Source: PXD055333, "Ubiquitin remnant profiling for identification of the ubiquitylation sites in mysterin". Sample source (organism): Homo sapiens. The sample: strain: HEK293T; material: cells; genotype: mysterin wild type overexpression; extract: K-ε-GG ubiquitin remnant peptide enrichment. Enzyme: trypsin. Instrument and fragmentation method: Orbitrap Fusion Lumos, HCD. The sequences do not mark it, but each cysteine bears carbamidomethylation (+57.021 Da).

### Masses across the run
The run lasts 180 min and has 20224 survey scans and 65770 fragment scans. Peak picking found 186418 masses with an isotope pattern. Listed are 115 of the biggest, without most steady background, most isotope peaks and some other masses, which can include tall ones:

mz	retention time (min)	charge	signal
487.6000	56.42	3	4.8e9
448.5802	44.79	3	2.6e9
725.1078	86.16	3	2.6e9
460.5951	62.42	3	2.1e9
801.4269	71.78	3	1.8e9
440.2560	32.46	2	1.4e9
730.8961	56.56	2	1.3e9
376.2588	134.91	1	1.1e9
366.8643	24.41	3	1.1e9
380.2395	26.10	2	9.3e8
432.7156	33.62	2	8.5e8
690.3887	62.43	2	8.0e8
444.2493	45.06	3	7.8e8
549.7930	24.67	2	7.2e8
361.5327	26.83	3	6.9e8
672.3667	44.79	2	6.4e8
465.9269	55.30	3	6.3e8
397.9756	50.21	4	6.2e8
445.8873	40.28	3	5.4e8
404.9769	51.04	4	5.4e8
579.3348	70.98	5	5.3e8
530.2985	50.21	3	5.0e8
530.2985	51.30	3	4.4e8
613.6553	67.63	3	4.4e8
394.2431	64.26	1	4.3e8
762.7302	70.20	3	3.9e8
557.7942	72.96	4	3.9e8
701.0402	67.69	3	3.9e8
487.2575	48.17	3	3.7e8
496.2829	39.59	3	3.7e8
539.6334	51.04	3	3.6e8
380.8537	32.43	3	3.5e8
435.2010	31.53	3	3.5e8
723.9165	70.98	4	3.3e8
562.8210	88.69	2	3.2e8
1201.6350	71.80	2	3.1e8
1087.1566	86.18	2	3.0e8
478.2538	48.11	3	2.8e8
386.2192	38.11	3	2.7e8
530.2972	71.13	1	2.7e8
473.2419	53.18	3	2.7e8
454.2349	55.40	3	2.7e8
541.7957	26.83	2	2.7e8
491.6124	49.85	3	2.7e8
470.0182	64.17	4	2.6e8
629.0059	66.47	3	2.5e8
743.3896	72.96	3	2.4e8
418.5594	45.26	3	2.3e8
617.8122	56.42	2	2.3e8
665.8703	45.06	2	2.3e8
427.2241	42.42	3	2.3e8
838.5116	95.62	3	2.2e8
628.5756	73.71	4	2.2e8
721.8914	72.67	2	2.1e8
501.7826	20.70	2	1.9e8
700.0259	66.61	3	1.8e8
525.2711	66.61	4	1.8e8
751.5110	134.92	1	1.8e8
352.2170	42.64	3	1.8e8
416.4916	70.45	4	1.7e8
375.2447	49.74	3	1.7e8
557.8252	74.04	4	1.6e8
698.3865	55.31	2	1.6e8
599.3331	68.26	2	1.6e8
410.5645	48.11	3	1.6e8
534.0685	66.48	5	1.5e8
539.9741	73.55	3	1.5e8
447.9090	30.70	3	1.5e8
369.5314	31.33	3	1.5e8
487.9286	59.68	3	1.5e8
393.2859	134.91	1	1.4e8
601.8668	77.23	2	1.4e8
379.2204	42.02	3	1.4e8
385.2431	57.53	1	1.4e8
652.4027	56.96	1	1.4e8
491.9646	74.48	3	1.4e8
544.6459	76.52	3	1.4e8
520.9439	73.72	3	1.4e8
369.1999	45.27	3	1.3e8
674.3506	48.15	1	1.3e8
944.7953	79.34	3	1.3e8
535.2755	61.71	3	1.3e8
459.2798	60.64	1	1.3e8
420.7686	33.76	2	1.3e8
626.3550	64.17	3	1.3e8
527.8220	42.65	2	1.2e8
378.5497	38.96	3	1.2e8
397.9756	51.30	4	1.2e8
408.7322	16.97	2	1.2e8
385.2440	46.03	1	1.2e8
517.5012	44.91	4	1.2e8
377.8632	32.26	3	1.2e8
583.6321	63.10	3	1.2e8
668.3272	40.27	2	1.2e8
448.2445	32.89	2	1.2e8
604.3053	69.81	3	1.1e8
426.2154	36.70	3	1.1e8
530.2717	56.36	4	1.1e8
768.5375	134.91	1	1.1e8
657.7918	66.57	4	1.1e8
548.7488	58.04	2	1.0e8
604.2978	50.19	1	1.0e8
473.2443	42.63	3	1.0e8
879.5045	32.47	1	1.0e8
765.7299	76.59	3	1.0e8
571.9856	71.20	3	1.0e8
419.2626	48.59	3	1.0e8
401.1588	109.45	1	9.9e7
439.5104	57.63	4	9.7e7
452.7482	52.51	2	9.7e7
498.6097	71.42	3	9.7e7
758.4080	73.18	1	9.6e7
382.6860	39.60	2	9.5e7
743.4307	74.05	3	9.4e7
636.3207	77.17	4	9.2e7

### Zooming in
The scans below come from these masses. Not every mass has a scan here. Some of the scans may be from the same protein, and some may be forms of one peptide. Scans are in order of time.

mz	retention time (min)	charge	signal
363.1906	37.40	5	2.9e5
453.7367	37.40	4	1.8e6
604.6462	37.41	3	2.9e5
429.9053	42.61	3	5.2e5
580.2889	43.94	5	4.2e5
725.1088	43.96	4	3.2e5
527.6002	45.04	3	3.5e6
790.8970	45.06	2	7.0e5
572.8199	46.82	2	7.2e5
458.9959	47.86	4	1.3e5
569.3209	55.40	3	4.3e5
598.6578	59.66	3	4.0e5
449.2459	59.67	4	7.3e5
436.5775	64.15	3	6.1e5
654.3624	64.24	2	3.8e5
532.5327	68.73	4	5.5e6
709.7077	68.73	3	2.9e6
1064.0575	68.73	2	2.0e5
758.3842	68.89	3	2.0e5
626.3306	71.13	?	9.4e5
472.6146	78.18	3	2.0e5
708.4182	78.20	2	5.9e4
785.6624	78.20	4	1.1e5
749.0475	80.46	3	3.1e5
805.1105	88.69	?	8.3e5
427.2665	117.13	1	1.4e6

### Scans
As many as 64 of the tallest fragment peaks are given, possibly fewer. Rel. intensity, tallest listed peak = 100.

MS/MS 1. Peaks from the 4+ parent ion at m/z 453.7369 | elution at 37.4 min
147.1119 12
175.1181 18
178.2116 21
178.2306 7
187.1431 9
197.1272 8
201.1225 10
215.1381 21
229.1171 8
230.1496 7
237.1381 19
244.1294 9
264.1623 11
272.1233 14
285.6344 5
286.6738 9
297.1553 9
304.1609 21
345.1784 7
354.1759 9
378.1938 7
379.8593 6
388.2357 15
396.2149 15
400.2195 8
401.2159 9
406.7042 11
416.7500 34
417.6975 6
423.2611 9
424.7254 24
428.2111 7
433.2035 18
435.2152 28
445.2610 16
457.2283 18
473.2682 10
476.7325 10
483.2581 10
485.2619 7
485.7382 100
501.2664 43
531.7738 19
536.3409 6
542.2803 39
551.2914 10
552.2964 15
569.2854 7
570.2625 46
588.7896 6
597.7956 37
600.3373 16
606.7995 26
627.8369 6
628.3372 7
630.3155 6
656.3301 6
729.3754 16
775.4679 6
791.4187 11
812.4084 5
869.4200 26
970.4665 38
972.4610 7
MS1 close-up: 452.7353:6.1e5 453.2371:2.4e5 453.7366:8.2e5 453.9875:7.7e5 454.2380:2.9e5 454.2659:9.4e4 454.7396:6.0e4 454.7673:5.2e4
Peak labels: 175.1181 is y1 | 187.1431 is int IT-CO | 197.1272 is int IT-H2O | 201.1225 is int VE-CO | 215.1381 is int IT | 229.1171 is int VE | 230.1496 is b2 | 244.1294 is int KD | 272.1233 is int DGV | 285.6344 is y4^2 | 304.1609 is y2 | 345.1784 is b3 | 400.2195 is int KDGV | 401.2159 is int TGK(+114.04) | 406.7042 is y5^2 | 433.2035 is y3 | 435.2152 is y6^2 | 473.2682 is a5 | 476.7325 is y7-H2O^2 | 483.2581 is b5-H2O | 485.7382 is y7^2 | 501.2664 is b5 | 542.2803 is y8^2 | 570.2625 is y4 | 597.7956 is y9-H2O^2 | 600.3373 is b6 | 606.7995 is y9^2 | 656.3301 is y10^2 | 729.3754 is b7 | 812.4084 is y5 | 869.4200 is y6 | 970.4665 is y7
Suggested sequence: TKDGVVEITGK(+114.04)HEER (confidence 99%)
Source protein: Heat shock protein beta-1 (HSPB1, P04792)

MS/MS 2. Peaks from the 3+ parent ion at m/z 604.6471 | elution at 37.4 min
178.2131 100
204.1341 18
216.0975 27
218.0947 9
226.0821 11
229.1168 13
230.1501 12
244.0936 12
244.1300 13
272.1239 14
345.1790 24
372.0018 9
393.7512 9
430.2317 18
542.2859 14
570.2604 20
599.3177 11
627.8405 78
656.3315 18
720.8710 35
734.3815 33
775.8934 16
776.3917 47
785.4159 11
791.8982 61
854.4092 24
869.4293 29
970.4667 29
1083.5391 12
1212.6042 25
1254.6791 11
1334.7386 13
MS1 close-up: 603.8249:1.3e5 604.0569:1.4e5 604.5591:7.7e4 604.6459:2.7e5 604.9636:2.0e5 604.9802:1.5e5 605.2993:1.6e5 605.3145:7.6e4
Same neutral mass as scan 1, at another charge and at about the same time. Shared peaks include that scan's b2, b3, y4, y6, y7, y8^2 and y10^2.
Peak labels: 230.1501 is b2 | 272.1239 is int DGV | 345.1790 is b3 | 542.2859 is y8^2 | 570.2604 is y4 | 656.3315 is y10^2 | 734.3815 is y12^2 | 791.8982 is y13^2 | 869.4293 is y6 | 970.4667 is y7 | 1083.5391 is y8 | 1212.6042 is y9
Suggested sequence: TKDGVVEITGK(+114.04)HEER (confidence 99%)
Source protein: Heat shock protein beta-1 (HSPB1, P04792)

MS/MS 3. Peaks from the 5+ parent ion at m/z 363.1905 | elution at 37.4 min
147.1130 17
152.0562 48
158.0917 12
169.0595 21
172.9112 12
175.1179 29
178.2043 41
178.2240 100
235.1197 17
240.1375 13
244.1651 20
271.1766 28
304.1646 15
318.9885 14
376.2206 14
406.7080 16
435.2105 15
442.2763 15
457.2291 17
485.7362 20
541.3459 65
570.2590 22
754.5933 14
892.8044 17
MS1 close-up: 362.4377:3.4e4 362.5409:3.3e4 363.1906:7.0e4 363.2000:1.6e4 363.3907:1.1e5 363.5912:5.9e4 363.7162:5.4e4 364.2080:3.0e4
Same neutral mass as scan 1, at another charge and at about the same time. The peaks in common include scan 1's y1, y2, y4, y5^2, y6^2 and y7^2.
Peak labels: 158.0917 is y1-NH3 | 175.1179 is y1 | 304.1646 is y2 | 406.7080 is y5^2 | 435.2105 is y6^2 | 485.7362 is y7^2 | 570.2590 is y4
Suggested sequence: TKDGVVEITGK(+114.04)HEER (confidence 90%)
Source protein: Heat shock protein beta-1 (HSPB1, P04792)

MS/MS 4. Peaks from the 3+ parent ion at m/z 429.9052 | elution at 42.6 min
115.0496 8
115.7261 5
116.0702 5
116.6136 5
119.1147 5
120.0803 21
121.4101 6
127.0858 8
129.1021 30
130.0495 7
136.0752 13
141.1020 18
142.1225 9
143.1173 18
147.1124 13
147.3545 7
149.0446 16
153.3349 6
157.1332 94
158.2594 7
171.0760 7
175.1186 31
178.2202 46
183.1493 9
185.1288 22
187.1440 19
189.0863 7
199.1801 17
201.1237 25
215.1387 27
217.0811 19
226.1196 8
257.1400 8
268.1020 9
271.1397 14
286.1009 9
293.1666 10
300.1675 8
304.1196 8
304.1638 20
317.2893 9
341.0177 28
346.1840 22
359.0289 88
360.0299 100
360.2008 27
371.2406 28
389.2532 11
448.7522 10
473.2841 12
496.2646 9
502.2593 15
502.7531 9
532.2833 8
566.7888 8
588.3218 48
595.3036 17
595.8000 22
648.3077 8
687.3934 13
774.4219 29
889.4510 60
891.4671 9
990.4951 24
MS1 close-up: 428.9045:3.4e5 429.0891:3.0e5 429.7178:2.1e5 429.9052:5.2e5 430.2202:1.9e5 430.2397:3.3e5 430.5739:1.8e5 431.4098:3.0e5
Peak labels: 157.1332 is a2 | 175.1186 is y1 | 185.1288 is b2 | 346.1840 is y3 | 588.3218 is y4 | 687.3934 is y5 | 774.4219 is y6 | 889.4510 is y7 | 990.4951 is y8
Suggested sequence: AIITDSVK(+114.04)NGR (confidence 99%)
Source protein: Importin-9 (IPO9, Q96P70)

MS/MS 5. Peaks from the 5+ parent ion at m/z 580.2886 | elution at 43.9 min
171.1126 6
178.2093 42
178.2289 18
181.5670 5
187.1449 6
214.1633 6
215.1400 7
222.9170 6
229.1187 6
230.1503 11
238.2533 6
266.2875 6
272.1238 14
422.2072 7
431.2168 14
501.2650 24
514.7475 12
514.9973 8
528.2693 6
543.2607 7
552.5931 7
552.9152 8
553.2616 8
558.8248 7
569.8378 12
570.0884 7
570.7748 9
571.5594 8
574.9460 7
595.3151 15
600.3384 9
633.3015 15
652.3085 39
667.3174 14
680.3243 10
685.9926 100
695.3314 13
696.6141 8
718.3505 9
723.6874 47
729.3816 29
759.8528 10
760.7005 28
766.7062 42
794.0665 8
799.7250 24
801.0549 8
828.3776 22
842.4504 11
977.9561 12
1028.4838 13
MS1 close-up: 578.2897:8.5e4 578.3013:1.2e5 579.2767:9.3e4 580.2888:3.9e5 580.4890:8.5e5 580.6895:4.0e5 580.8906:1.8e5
Compared with scan 1, the neutral mass is about 1085.49 Da heavier. Shared peaks include that scan's b2, b5, b6 and b7. Moved by the same mass, divided by the ion's charge: scan 1's y4^2 to 828.3776 (y13^2 here), y6^2 to 977.9561 (y15^2 here), y7^2 to 1028.4838 (y16^2 here).
Peak labels: 187.1449 is int IT-CO | 215.1400 is int IT | 229.1187 is int VE | 230.1503 is b2 | 272.1238 is int DGV | 422.2072 is y7-H2O^2 | 431.2168 is y7^2 | 501.2650 is b5 | 552.5931 is y13^3 | 595.3151 is y5 | 600.3384 is b6 | 633.3015 is y14^3 | 652.3085 is y15^3 | 685.9926 is y16^3 | 695.3314 is y11^2 | 723.6874 is y17^3 | 729.3816 is b7 | 759.8528 is y12^2 | 766.7062 is y18^3 | 799.7250 is y19^3 | 828.3776 is y13^2 | 842.4504 is b8 | 977.9561 is y15^2 | 1028.4838 is y16^2
Suggested sequence: TKDGVVEITGK(+114.04)HEERQDEHGYISR (confidence 99%)
Source protein: Heat shock protein beta-1 (HSPB1, P04792)

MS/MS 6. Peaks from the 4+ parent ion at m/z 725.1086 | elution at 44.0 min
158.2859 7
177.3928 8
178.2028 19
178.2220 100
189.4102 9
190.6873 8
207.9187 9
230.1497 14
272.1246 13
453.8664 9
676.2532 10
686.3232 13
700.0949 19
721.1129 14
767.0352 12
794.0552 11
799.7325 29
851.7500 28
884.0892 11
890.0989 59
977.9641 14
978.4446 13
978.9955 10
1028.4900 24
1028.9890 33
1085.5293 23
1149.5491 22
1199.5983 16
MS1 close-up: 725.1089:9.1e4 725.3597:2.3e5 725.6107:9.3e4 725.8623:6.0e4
The same neutral mass as scan 5, in a different charge state and at about the same time. Shared peaks include that scan's b2, y15^2, y16^2 and y19^3.
Peak labels: 230.1497 is b2 | 272.1246 is int DGV | 686.3232 is y11-H2O^2 | 799.7325 is y19^3 | 851.7500 is y21^3 | 890.0989 is y22^3 | 977.9641 is y15^2 | 1028.4900 is y16^2 | 1028.9890 is y16^2+i | 1149.5491 is y18^2
Suggested sequence: TKDGVVEITGK(+114.04)HEERQDEHGYISR (confidence 90%)
Source protein: Heat shock protein beta-1 (HSPB1, P04792)

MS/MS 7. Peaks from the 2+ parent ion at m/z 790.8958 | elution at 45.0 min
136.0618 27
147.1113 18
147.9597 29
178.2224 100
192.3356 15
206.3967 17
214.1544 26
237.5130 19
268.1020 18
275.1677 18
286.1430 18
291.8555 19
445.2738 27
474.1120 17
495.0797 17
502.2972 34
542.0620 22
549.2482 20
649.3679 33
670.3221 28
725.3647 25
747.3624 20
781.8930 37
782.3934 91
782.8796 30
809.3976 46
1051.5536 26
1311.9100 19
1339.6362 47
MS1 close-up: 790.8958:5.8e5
Peak labels: 147.1113 is y1 | 214.1544 is a2 | 275.1677 is y2 | 445.2738 is y4 | 502.2972 is y5 | 649.3679 is y6 | 670.3221 is y11^2 | 781.8930 is p-H2O^2 | 782.3934 is p-NH3^2 | 809.3976 is y7 | 1051.5536 is y8 | 1339.6362 is y11
Suggested sequence: QISSNK(+114.04)CFGGLQK (confidence 99%)
Source protein: S-formylglutathione hydrolase (ESD, P10768)

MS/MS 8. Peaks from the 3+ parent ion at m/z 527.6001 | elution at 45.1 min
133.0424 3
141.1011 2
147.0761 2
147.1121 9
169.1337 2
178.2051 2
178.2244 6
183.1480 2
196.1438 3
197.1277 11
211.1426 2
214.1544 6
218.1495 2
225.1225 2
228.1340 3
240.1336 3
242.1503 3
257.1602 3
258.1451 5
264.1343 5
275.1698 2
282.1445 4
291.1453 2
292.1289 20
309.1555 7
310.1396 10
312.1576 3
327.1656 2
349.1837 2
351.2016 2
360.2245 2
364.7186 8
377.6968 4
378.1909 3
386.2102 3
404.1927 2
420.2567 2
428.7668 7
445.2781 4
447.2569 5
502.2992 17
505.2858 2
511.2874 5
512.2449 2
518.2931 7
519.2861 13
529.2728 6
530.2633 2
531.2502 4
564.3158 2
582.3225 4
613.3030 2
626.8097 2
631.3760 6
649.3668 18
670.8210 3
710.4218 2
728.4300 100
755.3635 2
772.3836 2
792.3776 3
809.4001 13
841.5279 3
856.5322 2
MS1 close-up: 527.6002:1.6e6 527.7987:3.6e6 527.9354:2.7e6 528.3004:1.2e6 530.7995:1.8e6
The same neutral mass as scan 7, in a different charge state and at about the same time. Shared peaks include scan 7's y1, y2, y4, y5, y6 and y7.
Peak labels: 133.0424 is Imm-C(cam) | 147.1121 is y1 | 214.1544 is a2 | 225.1225 is b2-NH3 | 228.1340 is int GGL | 242.1503 is b2 | 257.1602 is y2-H2O | 258.1451 is y2-NH3 | 275.1698 is y2 | 312.1576 is b3-NH3 | 377.6968 is b6-H2O^2 | 378.1909 is b6-NH3^2 | 445.2781 is y4 | 502.2992 is y5 | 512.2449 is b5-H2O | 530.2633 is b5 | 531.2502 is b8-H2O^2 | 626.8097 is y10^2 | 649.3668 is y6 | 755.3635 is b6-NH3 | 792.3776 is y7-NH3 | 809.4001 is y7
Suggested sequence: QISSNK(+114.04)CFGGLQK (confidence 99%)
Source protein: S-formylglutathione hydrolase (ESD, P10768)

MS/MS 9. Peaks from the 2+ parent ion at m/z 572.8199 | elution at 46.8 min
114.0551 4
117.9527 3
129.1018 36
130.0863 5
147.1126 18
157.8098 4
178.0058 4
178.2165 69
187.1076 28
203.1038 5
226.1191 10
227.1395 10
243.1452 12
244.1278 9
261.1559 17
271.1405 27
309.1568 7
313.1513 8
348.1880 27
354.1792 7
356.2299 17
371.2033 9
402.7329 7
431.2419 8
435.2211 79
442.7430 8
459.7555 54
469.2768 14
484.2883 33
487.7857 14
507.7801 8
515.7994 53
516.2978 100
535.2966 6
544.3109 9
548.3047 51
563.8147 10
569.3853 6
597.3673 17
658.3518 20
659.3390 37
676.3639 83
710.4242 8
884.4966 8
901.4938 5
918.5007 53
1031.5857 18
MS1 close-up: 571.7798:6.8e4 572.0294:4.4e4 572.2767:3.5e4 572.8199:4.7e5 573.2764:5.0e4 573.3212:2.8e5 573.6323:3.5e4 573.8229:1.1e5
Peak labels: 114.0551 is b1 | 129.1018 is y1-H2O | 130.0863 is y1-NH3 | 147.1126 is y1 | 227.1395 is b2 | 243.1452 is y2-H2O | 244.1278 is y2-NH3 | 261.1559 is y2 | 348.1880 is y3 | 356.2299 is int LK(+114.04) | 371.2033 is int K(+114.04)Q | 435.2211 is y4 | 442.7430 is b7^2 | 459.7555 is y7^2 | 469.2768 is b3 | 484.2883 is int LK(+114.04)Q | 507.7801 is y8-NH3^2 | 516.2978 is y8^2 | 548.3047 is y5 | 563.8147 is p-H2O^2 | 658.3518 is y6-H2O | 659.3390 is y6-NH3 | 676.3639 is y6 | 710.4242 is b5 | 918.5007 is y7 | 1031.5857 is y8
Suggested sequence: (+42.01)-ALK(+114.04)QISSNK (confidence 99%)
Source protein: S-formylglutathione hydrolase (ESD, P10768)

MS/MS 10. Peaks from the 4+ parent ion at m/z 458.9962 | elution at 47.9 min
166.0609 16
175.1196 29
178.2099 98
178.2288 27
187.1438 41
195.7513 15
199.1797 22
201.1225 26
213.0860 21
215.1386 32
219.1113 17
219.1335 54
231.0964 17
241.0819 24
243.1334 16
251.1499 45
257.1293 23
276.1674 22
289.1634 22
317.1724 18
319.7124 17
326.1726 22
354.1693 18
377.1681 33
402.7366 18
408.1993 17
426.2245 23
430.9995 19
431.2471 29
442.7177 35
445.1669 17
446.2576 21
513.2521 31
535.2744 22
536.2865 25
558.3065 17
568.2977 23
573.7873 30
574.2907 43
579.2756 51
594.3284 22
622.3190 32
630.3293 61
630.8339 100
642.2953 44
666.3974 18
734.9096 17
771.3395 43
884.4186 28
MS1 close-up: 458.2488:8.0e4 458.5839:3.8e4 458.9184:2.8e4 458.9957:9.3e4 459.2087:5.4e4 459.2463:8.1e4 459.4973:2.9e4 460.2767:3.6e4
Peak labels: 175.1196 is y1 | 251.1499 is b2 | 257.1293 is y4^2 | 289.1634 is y2 | 377.1681 is y6-H2O^2 | 426.2245 is y3 | 442.7177 is y7^2 | 513.2521 is y4 | 594.3284 is b5 | 642.2953 is y5 | 771.3395 is y6 | 884.4186 is y7
Suggested sequence: IHTLELK(+114.04)LEESHNR (confidence 99%)
Source protein: Cell cycle and apoptosis regulator protein 2 (CCAR2, Q8N163)

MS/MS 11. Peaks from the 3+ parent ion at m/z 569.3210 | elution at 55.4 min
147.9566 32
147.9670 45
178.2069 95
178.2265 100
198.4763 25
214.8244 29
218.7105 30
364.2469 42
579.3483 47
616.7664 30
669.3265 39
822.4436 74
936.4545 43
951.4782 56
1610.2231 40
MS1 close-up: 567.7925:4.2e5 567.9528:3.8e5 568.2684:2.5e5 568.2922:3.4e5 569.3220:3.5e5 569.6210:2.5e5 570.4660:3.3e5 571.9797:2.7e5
Peak labels: 579.3483 is y5 | 822.4436 is y7 | 951.4782 is y8
Suggested sequence: K(+114.04)GKLTLEDQATFIK (confidence 30%); or KGK(+114.04)LTLEDQATFIK (confidence 30%); or something else (confidence 40%)
Localization is not certain.
Source protein: Dystroglycan 1 (DAG1, Q14118), if the peptide is right

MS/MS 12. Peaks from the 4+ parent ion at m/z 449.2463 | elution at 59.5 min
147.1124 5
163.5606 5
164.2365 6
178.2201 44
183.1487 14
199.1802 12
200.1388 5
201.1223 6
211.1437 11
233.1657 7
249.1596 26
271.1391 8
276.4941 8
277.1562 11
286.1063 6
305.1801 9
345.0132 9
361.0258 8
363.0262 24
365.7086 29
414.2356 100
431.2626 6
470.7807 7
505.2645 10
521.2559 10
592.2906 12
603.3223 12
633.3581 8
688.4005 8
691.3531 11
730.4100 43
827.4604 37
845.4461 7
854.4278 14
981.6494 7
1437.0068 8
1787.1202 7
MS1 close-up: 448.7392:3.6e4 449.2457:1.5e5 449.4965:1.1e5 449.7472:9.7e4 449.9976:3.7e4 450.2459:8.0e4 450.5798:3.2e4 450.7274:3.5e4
Peak labels: 147.1124 is y1 | 183.1487 is int LP-CO | 200.1388 is int KA | 211.1437 is int LP | 249.1596 is int YL-CO | 276.4941 is y8^3 | 277.1562 is int YL | 305.1801 is y3 | 365.7086 is y7^2 | 414.2356 is y8^2 | 470.7807 is y9^2 | 505.2645 is y5 | 521.2559 is b3 | 592.2906 is b4 | 633.3581 is y6 | 691.3531 is b5 | 730.4100 is y7 | 827.4604 is y8 | 854.4278 is b6
Suggested sequence: MK(+114.04)FAVYLPPKAETGK (confidence 99%)
Source protein: S-formylglutathione hydrolase (ESD, P10768)

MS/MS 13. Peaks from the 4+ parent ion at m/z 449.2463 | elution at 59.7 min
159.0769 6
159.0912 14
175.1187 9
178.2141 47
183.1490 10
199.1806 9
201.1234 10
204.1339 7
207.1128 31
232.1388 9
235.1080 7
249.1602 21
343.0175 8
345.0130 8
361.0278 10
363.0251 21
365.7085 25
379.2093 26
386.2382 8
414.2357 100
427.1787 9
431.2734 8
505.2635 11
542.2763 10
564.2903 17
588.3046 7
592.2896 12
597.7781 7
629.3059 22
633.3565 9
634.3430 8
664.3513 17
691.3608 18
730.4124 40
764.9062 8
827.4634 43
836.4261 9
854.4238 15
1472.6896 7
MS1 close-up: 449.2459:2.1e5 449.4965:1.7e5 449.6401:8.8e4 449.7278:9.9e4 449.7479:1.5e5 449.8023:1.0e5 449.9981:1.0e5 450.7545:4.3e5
The same precursor as scan 12 and at about the same time. Recurring here: that scan's b5, b6, y5, y6, y7, y7^2, y8 and y8^2.
Peak labels: 159.0769 is int TG | 204.1339 is y2 | 365.7085 is y7^2 | 414.2357 is y8^2 | 505.2635 is y5 | 592.2896 is b4 | 633.3565 is y6 | 691.3608 is b5 | 730.4124 is y7 | 827.4634 is y8 | 854.4238 is b6
Suggested sequence: MK(+114.04)FAVYLPPKAETGK (confidence 99%)
Source protein: S-formylglutathione hydrolase (ESD, P10768)

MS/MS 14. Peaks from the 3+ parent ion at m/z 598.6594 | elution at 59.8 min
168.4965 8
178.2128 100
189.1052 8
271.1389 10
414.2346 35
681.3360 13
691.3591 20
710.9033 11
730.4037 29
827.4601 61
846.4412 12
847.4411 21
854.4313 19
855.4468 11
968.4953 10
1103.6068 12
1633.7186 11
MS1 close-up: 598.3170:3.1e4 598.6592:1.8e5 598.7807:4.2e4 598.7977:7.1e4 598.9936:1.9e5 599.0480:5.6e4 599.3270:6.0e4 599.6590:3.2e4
The same neutral mass as scan 12, in a different charge state and at about the same time. Recurring here: that scan's b5, b6, y7, y8 and y8^2.
Peak labels: 414.2346 is y8^2 | 691.3591 is b5 | 710.9033 is y13^2 | 730.4037 is y7 | 827.4601 is y8 | 854.4313 is b6 | 1103.6068 is y10
Suggested sequence: MK(+114.04)FAVYLPPKAETGK (confidence 90%)
Source protein: S-formylglutathione hydrolase (ESD, P10768)

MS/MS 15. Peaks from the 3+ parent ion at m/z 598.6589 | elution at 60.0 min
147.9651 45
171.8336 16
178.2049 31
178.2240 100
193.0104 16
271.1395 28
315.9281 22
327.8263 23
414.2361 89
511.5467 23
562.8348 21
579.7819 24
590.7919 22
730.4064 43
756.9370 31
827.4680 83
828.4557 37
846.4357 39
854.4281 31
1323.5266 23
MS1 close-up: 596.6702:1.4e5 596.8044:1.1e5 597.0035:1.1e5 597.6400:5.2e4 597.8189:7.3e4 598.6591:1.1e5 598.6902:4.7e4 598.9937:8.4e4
The same neutral mass as scan 12, at another charge. The peaks in common include that scan's b6, y7, y8 and y8^2.
Peak labels: 414.2361 is y8^2 | 730.4064 is y7 | 827.4680 is y8 | 854.4281 is b6
Suggested sequence: MK(+114.04)FAVYLPPKAETGK (confidence 60%); or something else (confidence 40%)
Source protein: S-formylglutathione hydrolase (ESD, P10768), if the peptide is right

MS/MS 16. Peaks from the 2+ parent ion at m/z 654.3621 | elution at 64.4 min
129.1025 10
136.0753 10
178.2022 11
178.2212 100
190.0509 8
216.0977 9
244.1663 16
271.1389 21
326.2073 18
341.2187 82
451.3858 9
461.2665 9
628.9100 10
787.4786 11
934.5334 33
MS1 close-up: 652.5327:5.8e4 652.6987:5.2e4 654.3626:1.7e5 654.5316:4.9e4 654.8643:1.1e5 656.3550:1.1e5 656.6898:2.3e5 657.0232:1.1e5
Peak labels: 129.1025 is y1-H2O | 136.0753 is Imm-Y | 244.1663 is y2 | 341.2187 is y3 | 787.4786 is y7 | 934.5334 is y8
Suggested sequence: MK(+114.04)FAVYLPPK (confidence 90%)
Source protein: S-formylglutathione hydrolase (ESD, P10768)

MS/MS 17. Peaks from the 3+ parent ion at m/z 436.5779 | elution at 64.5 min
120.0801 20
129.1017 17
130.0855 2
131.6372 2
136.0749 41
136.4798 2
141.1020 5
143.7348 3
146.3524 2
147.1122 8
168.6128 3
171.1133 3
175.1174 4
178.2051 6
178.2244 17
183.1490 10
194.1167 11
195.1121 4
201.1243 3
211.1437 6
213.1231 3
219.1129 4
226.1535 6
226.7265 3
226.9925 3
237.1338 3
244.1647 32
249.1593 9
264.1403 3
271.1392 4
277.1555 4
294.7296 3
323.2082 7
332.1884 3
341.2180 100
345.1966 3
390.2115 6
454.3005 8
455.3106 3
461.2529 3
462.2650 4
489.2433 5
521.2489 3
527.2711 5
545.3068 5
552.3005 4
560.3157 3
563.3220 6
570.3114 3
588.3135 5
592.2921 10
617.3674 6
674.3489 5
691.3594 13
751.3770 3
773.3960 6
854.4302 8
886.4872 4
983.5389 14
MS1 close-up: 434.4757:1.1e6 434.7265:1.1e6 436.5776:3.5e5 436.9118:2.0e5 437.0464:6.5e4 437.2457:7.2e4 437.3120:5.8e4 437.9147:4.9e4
Against scan 12, this peptide measures about 486.24 Da lighter. The peaks in common include scan 12's b3, b4, b5, b6 and y1. Moved by the same mass, divided by the ion's charge: scan 12's y7 to 244.1647 (y2 here), y8 to 341.2180 (y3 here), y8^2 to 171.1133 (y3^2 here).
Peak labels: 120.0801 is Imm-F | 129.1017 is y1-H2O | 130.0855 is y1-NH3 | 136.0749 is Imm-Y | 147.1122 is y1 | 171.1133 is y3^2 | 183.1490 is int LP-CO | 195.1121 is int PP | 211.1437 is int LP | 219.1129 is int FA | 226.1535 is y2-H2O | 244.1647 is y2 | 249.1593 is int YL-CO | 277.1555 is int YL | 323.2082 is y3-H2O | 341.2180 is y3 | 454.3005 is y4 | 461.2529 is int K(+114.04)FA | 521.2489 is b3 | 560.3157 is int K(+114.04)FAV | 592.2921 is b4 | 617.3674 is y5 | 691.3594 is b5 | 854.4302 is b6
Suggested sequence: MK(+114.04)FAVYLPPK (confidence 99%)
Source protein: S-formylglutathione hydrolase (ESD, P10768)
Likely co-fragmented peptide: KYVATLGVEVHPLVFHTNR [z=5] - 175.1174 is y1 | 390.2115 is y3 | 527.2711 is y4 | 563.3220 is b5 | 886.4872 is y7 | 983.5389 is y8

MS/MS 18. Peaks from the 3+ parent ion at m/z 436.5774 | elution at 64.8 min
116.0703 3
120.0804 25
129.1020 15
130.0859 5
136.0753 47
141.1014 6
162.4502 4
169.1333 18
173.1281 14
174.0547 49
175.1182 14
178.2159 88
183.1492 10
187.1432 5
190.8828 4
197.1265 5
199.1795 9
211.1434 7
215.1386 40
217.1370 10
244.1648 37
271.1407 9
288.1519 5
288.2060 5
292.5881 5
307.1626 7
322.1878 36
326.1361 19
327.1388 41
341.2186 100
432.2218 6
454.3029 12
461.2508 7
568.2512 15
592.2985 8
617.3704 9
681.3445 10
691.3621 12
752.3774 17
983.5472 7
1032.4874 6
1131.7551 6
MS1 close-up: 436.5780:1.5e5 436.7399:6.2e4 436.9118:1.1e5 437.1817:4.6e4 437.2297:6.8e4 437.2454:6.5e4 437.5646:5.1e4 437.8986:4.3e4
The same precursor as scan 17 and at about the same time. Recurring here: that scan's b4, b5, y2, y3, y4 and y5.
Peak labels: 120.0804 is Imm-F | 129.1020 is y1-H2O | 130.0859 is y1-NH3 | 136.0753 is Imm-Y | 244.1648 is y2 | 341.2186 is y3 | 454.3029 is y4 | 461.2508 is int K(+114.04)FA | 592.2985 is b4 | 617.3704 is y5 | 691.3621 is b5
Suggested sequence: MK(+114.04)FAVYLPPK (confidence 99%)
Source protein: S-formylglutathione hydrolase (ESD, P10768)

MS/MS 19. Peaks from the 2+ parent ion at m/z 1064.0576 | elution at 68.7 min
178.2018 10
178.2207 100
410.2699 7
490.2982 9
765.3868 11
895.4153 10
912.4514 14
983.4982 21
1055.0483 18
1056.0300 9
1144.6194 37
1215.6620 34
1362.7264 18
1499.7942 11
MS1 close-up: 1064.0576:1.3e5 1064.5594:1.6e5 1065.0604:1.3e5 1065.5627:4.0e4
Peak labels: 490.2982 is y3 | 765.3868 is b7 | 895.4153 is b8-NH3 | 912.4514 is b8 | 983.4982 is b9 | 1055.0483 is p-H2O^2 | 1144.6194 is y9 | 1215.6620 is y10 | 1362.7264 is y11 | 1499.7942 is y12
Suggested sequence: VSLDVNHFAPDELTVK(+114.04)TK (confidence 90%)
Source protein: Heat shock protein beta-1 (HSPB1, P04792)

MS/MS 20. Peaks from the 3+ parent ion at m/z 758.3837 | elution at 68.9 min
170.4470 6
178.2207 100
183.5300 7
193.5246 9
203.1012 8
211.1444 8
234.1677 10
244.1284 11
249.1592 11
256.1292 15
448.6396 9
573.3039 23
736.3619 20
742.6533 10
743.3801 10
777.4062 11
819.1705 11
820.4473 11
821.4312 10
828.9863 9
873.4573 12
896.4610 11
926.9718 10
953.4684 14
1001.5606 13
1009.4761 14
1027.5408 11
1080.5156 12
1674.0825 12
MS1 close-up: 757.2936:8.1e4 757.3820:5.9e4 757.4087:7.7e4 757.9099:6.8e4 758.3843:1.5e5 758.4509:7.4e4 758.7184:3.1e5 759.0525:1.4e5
Peak labels: 249.1592 is a2 | 573.3039 is y5 | 736.3619 is y6 | 1009.4761 is y8 | 1080.5156 is y9
Suggested sequence: LYQAQALYK(+114.04)ACLYPEATR (confidence 60%); or something else (confidence 40%)
Source protein: Intraflagellar transport protein 70A (IFT70A, Q86WT1), if the peptide is right

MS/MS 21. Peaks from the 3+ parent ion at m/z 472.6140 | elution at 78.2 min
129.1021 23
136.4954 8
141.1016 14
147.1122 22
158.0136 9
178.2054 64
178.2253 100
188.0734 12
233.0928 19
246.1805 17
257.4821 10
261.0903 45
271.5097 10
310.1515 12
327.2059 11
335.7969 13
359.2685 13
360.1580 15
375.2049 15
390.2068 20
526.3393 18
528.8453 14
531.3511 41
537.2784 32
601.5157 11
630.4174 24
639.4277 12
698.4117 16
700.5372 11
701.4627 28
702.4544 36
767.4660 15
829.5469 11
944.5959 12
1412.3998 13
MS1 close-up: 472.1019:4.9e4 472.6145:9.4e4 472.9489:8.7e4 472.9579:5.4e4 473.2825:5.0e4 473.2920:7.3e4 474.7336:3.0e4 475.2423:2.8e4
Peak labels: 129.1021 is y1-H2O | 147.1122 is y1 | 233.0928 is a2 | 246.1805 is y2 | 261.0903 is b2 | 359.2685 is y3 | 360.1580 is b3 | 528.8453 is y9^2 | 531.3511 is y5 | 630.4174 is y6 | 701.4627 is y7
Suggested sequence: MEVLK(+114.04)AVTALVK (confidence 99%)
Source protein: Importin-9 (IPO9, Q96P70)

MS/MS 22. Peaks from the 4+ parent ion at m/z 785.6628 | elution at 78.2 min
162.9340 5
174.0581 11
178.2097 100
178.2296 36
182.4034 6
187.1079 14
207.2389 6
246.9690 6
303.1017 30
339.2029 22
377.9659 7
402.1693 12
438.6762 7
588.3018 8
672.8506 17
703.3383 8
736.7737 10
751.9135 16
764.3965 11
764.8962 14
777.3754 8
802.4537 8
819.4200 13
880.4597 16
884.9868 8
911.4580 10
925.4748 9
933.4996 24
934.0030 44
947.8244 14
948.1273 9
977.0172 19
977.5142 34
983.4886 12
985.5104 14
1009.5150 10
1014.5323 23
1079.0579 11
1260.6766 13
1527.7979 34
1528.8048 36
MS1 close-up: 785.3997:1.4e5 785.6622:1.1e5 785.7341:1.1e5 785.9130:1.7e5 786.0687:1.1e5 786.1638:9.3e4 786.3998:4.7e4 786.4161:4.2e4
Peak labels: 187.1079 is b2 | 751.9135 is y12^2 | 819.4200 is b15^2 | 983.4886 is b9 | 1079.0579 is y18^2 | 1260.6766 is y11
Suggested sequence: VSLDVNHFAPDELTVK(+114.04)TKDGVVEITGK(+114.04) (confidence 20%); or VSLDVNHFAPDELTVK(+114.04)TK(+114.04)DGVVEITGK (confidence 15%); or something else (confidence 65%)
Localization is not certain.
Source protein: Heat shock protein beta-1 (HSPB1, P04792), if the peptide is right

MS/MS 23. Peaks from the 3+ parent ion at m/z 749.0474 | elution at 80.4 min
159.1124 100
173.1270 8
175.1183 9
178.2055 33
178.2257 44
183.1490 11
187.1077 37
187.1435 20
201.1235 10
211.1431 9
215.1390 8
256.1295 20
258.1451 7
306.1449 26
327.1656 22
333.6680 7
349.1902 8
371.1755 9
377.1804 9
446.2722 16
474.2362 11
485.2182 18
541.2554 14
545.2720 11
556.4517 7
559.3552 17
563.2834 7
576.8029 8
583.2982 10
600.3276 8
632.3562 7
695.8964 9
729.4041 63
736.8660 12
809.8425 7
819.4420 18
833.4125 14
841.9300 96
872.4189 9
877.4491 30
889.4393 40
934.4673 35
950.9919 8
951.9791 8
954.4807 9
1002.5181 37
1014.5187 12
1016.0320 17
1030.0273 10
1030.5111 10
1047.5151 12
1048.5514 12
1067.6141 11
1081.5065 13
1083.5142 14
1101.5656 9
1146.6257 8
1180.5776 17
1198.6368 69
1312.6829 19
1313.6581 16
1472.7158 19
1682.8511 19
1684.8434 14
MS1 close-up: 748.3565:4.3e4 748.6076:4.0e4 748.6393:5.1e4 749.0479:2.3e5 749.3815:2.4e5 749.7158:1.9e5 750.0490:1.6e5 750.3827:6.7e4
Peak labels: 159.1124 is a2 | 183.1490 is int PI-CO | 187.1077 is b2 | 211.1431 is int PI | 256.1295 is b3-H2O | 258.1451 is int VSA | 306.1449 is int SAF | 327.1656 is b4-H2O | 371.1755 is int PIC | 377.1804 is int SAFA | 446.2722 is y3 | 474.2362 is b5-H2O | 485.2182 is int PICN | 545.2720 is b6-H2O | 563.2834 is b6 | 583.2982 is int PWGK(+114.04) | 632.3562 is y4 | 729.4041 is y5 | 736.8660 is y11^2 | 833.4125 is y13-NH3^2 | 841.9300 is y13^2 | 872.4189 is y6-NH3 | 877.4491 is y14^2 | 889.4393 is y6 | 950.9919 is y15^2 | 1002.5181 is y7 | 1030.0273 is y17^2 | 1198.6368 is y9 | 1312.6829 is y10 | 1472.7158 is y11 | 1682.8511 is y13
Suggested sequence: SVSAFAPICNPVLCPWGK(+114.04)K (confidence 98%)
Source protein: S-formylglutathione hydrolase (ESD, P10768)

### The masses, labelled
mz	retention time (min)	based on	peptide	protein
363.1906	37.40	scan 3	TKDGVVEITGK(+114.04)HEER	HSPB1
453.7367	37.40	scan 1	TKDGVVEITGK(+114.04)HEER	HSPB1
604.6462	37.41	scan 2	TKDGVVEITGK(+114.04)HEER	HSPB1
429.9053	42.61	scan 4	AIITDSVK(+114.04)NGR	IPO9
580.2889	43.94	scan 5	TKDGVVEITGK(+114.04)HEERQDEHGYISR	HSPB1
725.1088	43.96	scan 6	TKDGVVEITGK(+114.04)HEERQDEHGYISR	HSPB1
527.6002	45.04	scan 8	QISSNK(+114.04)CFGGLQK	ESD
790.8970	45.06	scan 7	QISSNK(+114.04)CFGGLQK	ESD
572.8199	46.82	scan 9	(+42.01)-ALK(+114.04)QISSNK	ESD
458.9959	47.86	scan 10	IHTLELK(+114.04)LEESHNR	CCAR2
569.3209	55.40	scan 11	K(+114.04)GKLTLEDQATFIK (only a guess)	DAG1, if the peptide is right
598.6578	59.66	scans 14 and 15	MK(+114.04)FAVYLPPKAETGK	ESD
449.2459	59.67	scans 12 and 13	MK(+114.04)FAVYLPPKAETGK	ESD
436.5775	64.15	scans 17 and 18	MK(+114.04)FAVYLPPK	ESD
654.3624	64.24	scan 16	MK(+114.04)FAVYLPPK	ESD
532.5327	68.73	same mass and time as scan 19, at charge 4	VSLDVNHFAPDELTVK(+114.04)TK	HSPB1
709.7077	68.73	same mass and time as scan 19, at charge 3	VSLDVNHFAPDELTVK(+114.04)TK	HSPB1
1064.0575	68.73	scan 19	VSLDVNHFAPDELTVK(+114.04)TK	HSPB1
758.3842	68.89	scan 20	LYQAQALYK(+114.04)ACLYPEATR (uncertain)	IFT70A, if the peptide is right
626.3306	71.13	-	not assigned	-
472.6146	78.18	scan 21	MEVLK(+114.04)AVTALVK	IPO9
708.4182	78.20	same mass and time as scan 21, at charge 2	MEVLK(+114.04)AVTALVK	IPO9
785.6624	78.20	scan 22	VSLDVNHFAPDELTVK(+114.04)TKDGVVEITGK(+114.04) (only a guess)	HSPB1, if the peptide is right
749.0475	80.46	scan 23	SVSAFAPICNPVLCPWGK(+114.04)K	ESD
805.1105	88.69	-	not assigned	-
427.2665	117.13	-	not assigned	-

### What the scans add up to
- Scans 1, 2, 3, 5, 6 and 19: 3 peptides of Heat shock protein beta-1 (HSPB1, P04792). These scans cover residues 97-136 of its 205 residues. Scan 22 may belong here too.
- Scans 4 and 21: 2 peptides of Importin-9 (IPO9, Q96P70). These scans cover residues 266-277 and 459-469 of its 1041 residues.
- Scans 7, 8, 9, 12, 13, 14, 16, 17, 18 and 23: 5 peptides of S-formylglutathione hydrolase (ESD, P10768). These scans cover residues 2-17, 30-44 and 168-186 of its 282 residues. Scan 15 may belong here too.